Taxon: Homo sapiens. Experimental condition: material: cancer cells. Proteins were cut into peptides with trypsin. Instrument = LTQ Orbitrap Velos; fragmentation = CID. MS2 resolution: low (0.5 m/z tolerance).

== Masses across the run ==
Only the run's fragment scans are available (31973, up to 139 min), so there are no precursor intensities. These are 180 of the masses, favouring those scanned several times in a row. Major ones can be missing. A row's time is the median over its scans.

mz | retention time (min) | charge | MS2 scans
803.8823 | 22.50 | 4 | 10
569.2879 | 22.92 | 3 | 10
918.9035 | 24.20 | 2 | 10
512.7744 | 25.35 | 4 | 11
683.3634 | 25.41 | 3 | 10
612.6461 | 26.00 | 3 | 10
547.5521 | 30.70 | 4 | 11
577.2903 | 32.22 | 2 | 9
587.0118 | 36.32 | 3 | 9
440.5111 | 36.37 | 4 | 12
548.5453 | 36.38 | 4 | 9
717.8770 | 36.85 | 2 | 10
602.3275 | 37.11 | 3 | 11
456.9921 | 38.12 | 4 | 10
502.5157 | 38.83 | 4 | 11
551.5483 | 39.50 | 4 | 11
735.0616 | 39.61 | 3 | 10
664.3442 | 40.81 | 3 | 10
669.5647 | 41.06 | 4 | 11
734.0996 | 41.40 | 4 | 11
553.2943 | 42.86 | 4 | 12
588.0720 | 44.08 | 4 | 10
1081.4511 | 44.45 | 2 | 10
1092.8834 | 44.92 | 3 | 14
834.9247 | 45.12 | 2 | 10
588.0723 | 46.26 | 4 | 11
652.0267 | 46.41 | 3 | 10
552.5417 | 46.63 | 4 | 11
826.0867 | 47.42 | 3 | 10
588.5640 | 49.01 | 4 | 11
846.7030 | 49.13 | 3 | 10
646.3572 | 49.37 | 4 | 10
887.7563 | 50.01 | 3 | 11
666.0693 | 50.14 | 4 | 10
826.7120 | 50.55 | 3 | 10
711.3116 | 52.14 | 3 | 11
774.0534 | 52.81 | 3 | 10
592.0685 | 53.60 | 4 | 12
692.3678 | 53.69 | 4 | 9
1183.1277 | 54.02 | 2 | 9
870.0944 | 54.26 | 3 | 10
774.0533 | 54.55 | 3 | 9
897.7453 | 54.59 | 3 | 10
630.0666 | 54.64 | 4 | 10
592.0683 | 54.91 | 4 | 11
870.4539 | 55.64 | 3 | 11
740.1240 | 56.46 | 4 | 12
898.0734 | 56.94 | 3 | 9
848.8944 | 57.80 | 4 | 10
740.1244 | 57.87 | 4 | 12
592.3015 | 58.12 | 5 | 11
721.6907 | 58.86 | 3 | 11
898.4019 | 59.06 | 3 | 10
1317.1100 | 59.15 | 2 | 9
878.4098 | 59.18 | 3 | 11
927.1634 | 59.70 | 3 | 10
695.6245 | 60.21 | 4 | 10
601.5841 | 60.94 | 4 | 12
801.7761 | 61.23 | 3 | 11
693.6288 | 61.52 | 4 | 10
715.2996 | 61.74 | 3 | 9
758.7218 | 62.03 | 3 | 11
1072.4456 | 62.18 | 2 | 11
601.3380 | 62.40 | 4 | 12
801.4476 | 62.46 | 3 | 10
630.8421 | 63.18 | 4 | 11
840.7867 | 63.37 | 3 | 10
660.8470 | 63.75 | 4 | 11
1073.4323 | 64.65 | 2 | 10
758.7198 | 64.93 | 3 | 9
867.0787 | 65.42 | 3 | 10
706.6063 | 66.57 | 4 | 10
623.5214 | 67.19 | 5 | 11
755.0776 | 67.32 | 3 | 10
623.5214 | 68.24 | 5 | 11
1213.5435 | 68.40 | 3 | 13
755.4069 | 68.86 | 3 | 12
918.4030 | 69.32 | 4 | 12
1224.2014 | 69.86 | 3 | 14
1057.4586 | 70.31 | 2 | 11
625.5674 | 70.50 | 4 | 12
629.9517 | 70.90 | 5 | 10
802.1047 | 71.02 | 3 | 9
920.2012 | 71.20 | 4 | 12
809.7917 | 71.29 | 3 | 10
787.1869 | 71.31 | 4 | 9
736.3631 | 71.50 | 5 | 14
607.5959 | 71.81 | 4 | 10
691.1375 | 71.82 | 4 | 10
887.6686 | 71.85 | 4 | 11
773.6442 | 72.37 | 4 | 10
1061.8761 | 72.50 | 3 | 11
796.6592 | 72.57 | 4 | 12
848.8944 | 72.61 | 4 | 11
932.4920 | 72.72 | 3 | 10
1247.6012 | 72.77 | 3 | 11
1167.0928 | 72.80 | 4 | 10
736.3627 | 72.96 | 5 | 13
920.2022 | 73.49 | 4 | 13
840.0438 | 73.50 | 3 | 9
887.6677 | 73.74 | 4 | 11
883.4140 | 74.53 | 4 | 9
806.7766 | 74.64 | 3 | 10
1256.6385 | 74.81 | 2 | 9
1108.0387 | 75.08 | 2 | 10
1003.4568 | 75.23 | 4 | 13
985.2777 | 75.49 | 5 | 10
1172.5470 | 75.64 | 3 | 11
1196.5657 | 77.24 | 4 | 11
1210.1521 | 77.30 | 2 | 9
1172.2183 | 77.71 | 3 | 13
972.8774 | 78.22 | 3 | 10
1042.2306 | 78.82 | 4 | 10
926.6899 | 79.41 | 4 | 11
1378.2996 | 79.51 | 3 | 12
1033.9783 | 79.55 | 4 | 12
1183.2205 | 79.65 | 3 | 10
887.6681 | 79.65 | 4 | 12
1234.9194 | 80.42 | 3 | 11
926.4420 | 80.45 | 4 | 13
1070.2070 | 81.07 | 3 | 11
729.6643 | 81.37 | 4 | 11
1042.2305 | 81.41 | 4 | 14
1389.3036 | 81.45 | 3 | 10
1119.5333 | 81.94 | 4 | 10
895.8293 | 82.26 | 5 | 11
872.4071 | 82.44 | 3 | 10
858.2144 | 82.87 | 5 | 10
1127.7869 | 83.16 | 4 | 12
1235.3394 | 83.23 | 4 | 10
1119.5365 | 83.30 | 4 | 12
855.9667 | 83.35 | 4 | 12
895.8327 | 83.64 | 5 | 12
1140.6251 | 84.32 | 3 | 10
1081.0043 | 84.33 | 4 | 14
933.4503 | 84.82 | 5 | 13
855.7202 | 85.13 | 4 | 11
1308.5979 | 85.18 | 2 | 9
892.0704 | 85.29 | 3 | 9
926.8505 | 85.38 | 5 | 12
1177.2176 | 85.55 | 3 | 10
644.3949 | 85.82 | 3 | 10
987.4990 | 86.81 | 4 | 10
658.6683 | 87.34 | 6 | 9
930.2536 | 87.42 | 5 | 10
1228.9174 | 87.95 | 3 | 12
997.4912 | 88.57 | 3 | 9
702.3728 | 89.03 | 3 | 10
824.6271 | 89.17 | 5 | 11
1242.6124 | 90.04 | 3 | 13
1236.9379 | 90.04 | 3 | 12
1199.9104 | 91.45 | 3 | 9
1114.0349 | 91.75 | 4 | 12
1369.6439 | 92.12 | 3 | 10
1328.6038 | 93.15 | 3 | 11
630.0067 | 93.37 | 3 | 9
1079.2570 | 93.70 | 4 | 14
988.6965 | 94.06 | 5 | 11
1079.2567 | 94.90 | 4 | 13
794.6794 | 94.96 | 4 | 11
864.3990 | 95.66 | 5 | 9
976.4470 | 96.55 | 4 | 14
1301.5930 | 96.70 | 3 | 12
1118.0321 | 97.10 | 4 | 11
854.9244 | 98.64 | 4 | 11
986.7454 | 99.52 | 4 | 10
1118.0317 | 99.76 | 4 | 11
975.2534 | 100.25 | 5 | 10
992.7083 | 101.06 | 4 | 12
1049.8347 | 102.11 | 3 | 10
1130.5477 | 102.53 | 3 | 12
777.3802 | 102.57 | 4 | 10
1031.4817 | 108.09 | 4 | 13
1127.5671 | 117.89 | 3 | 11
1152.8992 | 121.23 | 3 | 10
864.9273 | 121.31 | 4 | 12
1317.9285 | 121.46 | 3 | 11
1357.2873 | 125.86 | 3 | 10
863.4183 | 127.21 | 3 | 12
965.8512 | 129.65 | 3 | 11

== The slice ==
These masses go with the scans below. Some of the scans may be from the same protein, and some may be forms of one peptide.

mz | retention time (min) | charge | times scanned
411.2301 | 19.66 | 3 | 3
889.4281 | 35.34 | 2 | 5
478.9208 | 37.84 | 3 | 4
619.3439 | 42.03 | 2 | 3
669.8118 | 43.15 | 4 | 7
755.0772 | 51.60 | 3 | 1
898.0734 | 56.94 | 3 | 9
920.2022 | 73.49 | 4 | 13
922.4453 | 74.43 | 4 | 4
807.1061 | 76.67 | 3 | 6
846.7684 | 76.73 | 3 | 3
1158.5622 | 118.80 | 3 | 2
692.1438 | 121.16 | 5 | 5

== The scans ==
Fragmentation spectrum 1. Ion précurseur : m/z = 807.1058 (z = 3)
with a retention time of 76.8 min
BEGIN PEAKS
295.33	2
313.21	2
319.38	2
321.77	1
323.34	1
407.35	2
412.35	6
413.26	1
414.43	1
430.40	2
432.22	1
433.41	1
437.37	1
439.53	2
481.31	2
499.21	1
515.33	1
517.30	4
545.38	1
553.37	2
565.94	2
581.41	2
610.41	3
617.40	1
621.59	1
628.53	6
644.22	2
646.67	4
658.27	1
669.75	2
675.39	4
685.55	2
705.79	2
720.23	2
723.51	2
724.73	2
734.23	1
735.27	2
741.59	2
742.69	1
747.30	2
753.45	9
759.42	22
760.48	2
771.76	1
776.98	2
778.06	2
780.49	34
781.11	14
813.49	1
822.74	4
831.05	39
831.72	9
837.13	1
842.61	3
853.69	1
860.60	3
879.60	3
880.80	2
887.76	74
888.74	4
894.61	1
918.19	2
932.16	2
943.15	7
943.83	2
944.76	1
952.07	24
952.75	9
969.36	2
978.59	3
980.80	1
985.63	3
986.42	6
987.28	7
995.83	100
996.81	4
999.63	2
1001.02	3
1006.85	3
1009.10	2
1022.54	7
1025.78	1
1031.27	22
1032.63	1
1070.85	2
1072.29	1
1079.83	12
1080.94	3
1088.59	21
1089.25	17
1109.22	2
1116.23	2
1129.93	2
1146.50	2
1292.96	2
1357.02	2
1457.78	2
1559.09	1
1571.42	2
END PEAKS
Best match: no peptide assigned

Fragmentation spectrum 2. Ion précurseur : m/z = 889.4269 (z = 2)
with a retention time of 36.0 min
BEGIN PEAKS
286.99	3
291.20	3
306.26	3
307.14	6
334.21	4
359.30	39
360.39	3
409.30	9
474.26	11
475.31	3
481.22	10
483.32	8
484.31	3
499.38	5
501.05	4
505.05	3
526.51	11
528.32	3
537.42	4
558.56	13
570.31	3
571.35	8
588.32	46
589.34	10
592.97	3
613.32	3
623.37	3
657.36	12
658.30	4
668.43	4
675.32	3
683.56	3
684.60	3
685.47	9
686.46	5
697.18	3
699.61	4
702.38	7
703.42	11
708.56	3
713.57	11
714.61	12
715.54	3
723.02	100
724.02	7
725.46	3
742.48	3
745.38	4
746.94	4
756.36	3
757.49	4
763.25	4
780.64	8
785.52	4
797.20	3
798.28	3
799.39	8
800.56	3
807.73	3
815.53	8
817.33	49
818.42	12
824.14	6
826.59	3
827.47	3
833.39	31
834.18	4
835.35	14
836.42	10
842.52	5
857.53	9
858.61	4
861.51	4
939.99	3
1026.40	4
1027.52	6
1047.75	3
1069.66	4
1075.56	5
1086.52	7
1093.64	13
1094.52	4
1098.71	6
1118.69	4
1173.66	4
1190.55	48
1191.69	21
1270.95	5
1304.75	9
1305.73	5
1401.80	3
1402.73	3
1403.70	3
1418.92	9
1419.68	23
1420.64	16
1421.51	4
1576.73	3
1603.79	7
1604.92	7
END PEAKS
Best match: not identified

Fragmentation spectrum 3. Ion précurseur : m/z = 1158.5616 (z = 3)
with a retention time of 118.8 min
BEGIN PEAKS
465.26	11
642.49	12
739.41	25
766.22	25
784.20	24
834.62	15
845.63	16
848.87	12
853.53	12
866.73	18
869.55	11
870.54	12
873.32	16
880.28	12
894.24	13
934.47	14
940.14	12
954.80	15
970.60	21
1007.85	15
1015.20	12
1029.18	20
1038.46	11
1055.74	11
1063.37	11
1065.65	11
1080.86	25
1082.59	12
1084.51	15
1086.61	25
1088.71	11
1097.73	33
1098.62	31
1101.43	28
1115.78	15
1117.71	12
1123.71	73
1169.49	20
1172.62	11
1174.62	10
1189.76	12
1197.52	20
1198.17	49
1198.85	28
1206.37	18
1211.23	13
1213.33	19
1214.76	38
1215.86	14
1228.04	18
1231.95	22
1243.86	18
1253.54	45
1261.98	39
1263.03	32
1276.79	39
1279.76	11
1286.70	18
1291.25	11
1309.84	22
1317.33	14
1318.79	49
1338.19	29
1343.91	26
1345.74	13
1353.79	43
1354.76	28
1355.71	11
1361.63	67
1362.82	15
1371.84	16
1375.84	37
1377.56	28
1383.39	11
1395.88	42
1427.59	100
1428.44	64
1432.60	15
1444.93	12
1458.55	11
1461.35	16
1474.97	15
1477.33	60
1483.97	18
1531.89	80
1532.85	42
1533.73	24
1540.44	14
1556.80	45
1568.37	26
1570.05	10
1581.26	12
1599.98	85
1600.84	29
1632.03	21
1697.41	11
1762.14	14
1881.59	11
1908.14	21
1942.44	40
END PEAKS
Best match: FQSSAVM[+15.9949]ALQEASEAYLVGLFEDTN[+0.9840]LCAIHAK
Conf.: 60%
Competing matches: FQSSAVM[+15.9949]ALQ[+0.9840]EASEAYLVGLFEDTNLCAIHAK, probability 10%
Labelled peaks (best match):
y6 642.49
y8 870.54
y10 1086.61
y16 2+ 873.32
y17 1908.14
y17 2+ 954.80
y22 2+ 1198.17
y23 2+ 1261.98
y24 2+ 1318.79
y26 2+ 1427.59
y27 2+ 1477.33
y30 2+ 1599.98
b12 1279.76
y11-H2O 1197.52
b9-NH3 934.47

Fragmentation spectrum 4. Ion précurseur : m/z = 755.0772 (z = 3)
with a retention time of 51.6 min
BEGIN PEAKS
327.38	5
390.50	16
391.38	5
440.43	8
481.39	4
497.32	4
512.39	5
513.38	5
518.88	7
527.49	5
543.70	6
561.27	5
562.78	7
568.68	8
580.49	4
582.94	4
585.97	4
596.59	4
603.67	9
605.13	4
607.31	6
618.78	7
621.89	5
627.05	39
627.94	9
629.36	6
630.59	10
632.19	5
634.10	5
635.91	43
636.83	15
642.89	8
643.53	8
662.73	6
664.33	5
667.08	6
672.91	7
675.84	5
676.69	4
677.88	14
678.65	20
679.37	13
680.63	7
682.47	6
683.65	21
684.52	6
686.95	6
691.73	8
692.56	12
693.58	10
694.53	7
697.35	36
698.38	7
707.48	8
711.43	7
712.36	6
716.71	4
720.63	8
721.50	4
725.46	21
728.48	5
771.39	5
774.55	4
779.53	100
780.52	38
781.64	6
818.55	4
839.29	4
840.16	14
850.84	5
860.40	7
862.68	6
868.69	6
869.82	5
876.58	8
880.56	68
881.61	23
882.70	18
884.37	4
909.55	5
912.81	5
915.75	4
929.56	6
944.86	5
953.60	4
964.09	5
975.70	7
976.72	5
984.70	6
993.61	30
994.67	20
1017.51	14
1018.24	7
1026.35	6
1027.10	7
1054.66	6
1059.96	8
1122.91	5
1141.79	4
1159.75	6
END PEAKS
Best match: no peptide assigned

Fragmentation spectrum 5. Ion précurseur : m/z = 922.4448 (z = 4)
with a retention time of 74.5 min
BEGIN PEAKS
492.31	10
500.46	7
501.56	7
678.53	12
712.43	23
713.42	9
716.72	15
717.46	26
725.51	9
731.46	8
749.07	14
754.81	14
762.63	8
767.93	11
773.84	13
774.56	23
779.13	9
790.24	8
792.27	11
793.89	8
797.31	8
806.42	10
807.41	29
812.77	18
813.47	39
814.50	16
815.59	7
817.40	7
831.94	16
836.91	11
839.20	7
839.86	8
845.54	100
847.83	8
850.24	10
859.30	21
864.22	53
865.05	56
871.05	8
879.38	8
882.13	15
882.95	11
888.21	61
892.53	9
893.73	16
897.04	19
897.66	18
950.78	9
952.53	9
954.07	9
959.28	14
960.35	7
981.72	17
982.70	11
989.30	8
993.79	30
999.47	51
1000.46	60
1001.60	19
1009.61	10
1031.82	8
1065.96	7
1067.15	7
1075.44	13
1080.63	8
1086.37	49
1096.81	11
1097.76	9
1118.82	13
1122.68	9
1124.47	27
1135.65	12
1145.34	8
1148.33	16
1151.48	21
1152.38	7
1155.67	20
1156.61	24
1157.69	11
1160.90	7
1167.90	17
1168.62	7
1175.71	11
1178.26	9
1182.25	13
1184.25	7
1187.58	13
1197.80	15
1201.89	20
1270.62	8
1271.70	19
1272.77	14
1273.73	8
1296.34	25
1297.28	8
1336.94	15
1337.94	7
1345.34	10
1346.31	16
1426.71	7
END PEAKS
Best match: no peptide assigned

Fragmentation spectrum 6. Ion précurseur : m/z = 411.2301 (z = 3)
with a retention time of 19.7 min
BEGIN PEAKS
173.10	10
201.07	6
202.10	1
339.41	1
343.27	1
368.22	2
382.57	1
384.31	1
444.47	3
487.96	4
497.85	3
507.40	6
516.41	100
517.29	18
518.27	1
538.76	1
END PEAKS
Best match: not identified

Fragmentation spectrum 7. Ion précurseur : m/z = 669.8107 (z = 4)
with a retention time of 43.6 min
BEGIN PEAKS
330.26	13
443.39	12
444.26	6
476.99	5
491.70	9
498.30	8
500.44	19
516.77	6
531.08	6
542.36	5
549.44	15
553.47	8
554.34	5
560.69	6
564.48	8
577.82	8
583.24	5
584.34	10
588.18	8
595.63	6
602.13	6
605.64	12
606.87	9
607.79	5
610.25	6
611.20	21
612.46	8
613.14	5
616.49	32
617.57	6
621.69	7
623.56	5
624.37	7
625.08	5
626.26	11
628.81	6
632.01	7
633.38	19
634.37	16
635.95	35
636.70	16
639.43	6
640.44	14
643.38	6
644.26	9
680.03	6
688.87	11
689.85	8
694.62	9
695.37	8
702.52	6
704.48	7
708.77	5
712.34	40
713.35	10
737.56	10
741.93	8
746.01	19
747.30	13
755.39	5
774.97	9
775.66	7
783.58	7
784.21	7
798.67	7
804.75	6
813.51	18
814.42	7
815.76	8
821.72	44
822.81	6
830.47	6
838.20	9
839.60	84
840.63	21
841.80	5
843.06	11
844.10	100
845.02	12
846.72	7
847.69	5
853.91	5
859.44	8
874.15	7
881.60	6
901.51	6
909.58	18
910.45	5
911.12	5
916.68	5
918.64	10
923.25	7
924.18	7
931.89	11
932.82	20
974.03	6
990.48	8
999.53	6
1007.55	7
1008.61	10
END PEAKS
Best match: no reliable match

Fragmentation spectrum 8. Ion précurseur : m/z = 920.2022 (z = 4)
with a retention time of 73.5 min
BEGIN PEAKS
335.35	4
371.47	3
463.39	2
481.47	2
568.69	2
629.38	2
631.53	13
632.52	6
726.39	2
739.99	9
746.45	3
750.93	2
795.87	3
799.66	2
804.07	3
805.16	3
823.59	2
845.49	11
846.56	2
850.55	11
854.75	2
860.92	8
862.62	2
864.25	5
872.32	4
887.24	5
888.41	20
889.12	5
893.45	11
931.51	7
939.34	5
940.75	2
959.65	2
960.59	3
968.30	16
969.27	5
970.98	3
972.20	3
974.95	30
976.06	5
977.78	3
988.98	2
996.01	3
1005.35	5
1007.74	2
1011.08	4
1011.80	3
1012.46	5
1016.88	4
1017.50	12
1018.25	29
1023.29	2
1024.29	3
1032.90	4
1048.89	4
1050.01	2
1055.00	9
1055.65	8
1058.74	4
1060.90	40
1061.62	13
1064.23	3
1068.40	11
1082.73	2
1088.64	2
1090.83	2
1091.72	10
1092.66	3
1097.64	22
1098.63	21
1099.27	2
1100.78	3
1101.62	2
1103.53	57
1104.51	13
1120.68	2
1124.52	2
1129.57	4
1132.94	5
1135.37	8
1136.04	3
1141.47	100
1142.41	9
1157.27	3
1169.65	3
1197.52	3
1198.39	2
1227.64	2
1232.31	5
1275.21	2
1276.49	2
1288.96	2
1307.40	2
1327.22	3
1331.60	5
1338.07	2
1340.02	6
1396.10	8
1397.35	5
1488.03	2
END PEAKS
Best match: not identified

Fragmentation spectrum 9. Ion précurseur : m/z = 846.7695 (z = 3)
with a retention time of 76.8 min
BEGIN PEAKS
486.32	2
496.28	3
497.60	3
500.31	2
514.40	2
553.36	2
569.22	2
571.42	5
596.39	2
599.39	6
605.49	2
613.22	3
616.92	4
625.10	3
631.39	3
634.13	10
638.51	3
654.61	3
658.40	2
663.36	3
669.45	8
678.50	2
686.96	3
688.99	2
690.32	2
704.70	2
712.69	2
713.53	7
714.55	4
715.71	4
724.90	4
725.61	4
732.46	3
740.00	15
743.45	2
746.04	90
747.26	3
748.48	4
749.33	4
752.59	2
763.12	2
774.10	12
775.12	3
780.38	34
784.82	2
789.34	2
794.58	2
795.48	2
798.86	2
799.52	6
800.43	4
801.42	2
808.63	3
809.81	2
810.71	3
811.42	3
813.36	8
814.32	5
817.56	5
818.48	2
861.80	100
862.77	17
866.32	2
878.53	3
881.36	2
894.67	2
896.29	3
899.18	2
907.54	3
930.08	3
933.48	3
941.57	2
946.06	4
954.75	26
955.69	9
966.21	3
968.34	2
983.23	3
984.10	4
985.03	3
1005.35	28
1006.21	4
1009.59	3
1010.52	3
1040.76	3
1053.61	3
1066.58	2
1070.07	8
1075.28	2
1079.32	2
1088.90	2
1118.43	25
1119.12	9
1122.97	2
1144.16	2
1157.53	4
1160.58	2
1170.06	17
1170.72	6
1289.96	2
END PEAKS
Best match: SLCPETWPTWAGRPQDGVAVLVR
Conf.: 90%
Competing matches: none in contention
Labelled peaks:
y4 486.32
y10 1053.61
y12 2+ 634.13
y13 2+ 669.45
y15 2+ 813.36
y16 2+ 861.80
y17 2+ 954.75
y18 2+ 1005.35
y20 2+ 1118.43
y20 3+ 746.04
y21 2+ 1170.06
y21 3+ 780.38
y20-H2O 3+ 740.00

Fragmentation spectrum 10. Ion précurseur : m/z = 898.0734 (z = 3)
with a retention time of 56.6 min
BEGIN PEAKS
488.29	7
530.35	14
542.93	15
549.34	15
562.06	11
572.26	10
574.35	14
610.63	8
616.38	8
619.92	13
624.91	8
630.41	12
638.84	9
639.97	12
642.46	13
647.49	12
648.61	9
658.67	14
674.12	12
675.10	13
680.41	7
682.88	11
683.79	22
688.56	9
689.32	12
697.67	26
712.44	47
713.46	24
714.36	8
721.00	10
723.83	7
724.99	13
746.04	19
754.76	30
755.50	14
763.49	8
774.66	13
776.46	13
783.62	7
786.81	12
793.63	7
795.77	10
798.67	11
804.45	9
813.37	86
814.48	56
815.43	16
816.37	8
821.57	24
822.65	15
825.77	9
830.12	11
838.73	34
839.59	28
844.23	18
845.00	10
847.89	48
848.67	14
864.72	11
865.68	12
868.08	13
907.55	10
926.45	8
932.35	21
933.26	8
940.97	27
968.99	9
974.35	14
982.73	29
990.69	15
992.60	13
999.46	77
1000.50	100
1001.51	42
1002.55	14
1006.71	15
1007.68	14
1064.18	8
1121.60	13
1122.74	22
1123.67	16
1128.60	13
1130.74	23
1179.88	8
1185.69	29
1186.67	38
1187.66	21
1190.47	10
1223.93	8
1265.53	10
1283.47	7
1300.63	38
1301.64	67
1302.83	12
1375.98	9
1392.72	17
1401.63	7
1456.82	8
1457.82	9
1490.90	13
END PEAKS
Best match: unidentified

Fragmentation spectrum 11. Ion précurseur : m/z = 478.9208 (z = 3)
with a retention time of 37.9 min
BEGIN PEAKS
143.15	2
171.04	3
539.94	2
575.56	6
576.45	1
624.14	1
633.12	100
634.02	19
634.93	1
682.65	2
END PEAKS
Best match: AVNEKSCNCLLLK
Conf.: 90%
Competing matches: none in contention
Labelled peaks:
y10 2+ 575.56
y11 2+ 633.12
y12 2+ 682.65
b2 171.04

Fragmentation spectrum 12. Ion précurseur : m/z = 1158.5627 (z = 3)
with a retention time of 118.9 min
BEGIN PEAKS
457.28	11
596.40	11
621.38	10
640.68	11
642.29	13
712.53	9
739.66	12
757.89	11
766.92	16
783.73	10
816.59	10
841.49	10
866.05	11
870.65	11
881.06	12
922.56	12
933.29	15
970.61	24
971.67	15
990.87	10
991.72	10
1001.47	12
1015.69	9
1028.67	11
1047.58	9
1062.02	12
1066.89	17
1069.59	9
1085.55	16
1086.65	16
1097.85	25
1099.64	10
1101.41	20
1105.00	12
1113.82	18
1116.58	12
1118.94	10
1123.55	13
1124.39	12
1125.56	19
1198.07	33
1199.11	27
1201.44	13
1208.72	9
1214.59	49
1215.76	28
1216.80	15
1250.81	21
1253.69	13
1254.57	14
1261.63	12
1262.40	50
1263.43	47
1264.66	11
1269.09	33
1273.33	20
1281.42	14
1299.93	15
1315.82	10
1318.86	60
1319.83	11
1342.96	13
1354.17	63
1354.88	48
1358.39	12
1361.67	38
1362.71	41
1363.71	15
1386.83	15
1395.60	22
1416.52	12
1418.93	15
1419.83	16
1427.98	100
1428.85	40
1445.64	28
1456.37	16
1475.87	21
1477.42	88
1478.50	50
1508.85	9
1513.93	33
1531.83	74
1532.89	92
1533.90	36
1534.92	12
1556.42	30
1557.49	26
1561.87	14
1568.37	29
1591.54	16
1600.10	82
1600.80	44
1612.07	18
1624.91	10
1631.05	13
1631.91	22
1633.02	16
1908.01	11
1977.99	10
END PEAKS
Best match: FQSSAVM[+15.9949]ALQEASEAYLVGLFEDTN[+0.9840]LCAIHAK
Conf.: 45%
Competing matches: FQSSAVM[+15.9949]ALQ[+0.9840]EASEAYLVGLFEDTNLCAIHAK, probability 5%
Labelled peaks (best match):
y6 642.29
y8 870.65
y12 1362.71
y13 1475.87
y14 1532.89
y15 1631.91
y15 2+ 816.59
y17 1908.01
y22 2+ 1198.07
y23 2+ 1262.40
y24 2+ 1318.86
y25 2+ 1354.17
y26 2+ 1427.98
y27 2+ 1477.42
y29 2+ 1556.42
y30 2+ 1600.10
b11 1208.72
y10-NH3 1069.59
b12-H2O 1261.63
y12 isotope 1363.71
y14 isotope 1533.90
y15 isotope 1633.02

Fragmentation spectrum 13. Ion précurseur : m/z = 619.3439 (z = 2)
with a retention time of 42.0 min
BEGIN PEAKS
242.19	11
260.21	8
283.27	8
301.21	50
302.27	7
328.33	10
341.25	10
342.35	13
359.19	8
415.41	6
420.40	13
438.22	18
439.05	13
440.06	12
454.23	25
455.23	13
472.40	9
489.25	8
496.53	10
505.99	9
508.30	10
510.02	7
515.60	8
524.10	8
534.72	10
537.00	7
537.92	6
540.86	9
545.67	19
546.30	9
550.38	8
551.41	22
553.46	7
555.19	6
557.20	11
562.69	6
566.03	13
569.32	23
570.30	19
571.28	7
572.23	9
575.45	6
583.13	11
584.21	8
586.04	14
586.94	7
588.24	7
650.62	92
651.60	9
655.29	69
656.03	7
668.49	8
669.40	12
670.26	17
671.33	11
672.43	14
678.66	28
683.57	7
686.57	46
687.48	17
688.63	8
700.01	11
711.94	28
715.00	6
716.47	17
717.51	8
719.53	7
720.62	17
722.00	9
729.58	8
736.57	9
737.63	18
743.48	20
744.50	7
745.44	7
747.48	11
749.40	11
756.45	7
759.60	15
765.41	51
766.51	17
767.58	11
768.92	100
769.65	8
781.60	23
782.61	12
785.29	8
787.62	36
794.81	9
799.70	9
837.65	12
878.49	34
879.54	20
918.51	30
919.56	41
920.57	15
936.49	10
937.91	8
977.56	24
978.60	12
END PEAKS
Best match: not identified

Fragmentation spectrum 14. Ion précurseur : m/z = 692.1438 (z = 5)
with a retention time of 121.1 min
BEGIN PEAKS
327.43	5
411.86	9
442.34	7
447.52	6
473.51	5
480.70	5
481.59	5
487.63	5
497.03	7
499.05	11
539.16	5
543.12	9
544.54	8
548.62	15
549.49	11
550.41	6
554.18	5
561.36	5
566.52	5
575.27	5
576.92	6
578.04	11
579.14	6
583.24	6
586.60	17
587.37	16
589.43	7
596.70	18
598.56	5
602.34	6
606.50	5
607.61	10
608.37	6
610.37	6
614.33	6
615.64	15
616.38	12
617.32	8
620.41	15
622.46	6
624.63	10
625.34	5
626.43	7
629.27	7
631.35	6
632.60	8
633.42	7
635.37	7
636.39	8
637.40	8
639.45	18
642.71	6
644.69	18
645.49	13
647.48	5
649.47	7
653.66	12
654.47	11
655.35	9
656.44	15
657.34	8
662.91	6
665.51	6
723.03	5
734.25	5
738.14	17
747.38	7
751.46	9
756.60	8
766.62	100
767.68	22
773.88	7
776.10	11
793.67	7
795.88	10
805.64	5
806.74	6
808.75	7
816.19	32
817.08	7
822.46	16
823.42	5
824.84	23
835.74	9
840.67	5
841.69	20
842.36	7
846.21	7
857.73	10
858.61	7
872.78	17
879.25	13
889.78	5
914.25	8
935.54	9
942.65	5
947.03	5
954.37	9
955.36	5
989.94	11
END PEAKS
Best match: FQSSAVMALQEASEAYLVGLFEDTNLCAIHAK
Conf.: 90%
Competing matches: none in contention
Labelled peaks:
y14 2+ 766.62
y15 2+ 816.19
y16 2+ 872.78
y23 3+ 841.69
b6 620.41
b7 751.46
b8 822.46
b9 935.54
b16 2+ 857.73
b17 2+ 914.25
y17 2+ or b18-H2O 2+ 954.37
b8 isotope 823.42

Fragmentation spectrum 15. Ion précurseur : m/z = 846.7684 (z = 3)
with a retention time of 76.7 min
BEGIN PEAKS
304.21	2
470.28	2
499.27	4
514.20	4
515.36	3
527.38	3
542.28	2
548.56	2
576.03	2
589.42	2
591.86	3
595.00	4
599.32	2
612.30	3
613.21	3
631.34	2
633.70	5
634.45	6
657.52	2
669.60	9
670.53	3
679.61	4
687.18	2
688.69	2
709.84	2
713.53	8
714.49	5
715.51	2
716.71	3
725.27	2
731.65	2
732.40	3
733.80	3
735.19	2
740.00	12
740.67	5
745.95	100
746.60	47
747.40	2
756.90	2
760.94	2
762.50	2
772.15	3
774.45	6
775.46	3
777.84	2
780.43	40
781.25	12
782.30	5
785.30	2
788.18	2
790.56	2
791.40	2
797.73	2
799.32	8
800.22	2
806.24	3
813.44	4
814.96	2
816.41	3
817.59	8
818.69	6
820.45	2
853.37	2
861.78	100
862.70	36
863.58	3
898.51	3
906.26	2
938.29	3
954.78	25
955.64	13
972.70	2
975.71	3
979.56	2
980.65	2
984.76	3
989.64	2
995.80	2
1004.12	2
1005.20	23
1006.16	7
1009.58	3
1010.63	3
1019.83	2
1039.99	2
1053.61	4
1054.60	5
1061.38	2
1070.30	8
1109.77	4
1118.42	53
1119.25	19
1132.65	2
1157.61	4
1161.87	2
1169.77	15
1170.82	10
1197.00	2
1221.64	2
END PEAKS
Same precursor as scan 9 and at about the same time. Shared peaks include that scan's y13 2+, y16 2+, y17 2+, y18 2+, y20 2+, y20 3+, y21 2+ and y21 3+.
Best match: SLCPETWPTWAGRPQDGVAVLVR
Conf.: 90%
Competing matches: none in contention
Labelled peaks:
y10 1053.61
y13 2+ 669.60
y16 2+ 861.78
y17 2+ 954.78
y18 2+ 1005.20
y20 2+ 1118.42
y20 3+ 745.95
y21 2+ 1169.77
y21 3+ 780.43
b3 304.21
b7 817.59
y20-H2O 3+ 740.00
b7-H2O 799.32
b7-H2O isotope 800.22

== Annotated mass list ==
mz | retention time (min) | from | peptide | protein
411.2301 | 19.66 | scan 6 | unknown | -
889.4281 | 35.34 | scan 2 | unknown | -
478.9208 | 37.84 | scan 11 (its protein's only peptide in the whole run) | AVNEKSCNCLLLK | ENO1 (rests on one peptide)
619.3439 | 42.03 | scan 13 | unknown | -
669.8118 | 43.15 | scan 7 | unknown | -
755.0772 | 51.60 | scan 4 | unknown | -
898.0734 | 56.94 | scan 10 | unknown | -
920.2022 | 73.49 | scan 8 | unknown | -
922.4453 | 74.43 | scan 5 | unknown | -
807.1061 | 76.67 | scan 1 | unknown | -
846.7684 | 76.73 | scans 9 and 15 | SLCPETWPTWAGRPQDGVAVLVR | MYO1C
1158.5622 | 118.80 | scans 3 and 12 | FQSSAVM[+15.9949]ALQEASEAYLVGLFEDTN[+0.9840]LCAIHAK (uncertain) | H3C15, if the peptide is right
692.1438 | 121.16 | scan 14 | FQSSAVMALQEASEAYLVGLFEDTNLCAIHAK | H3C15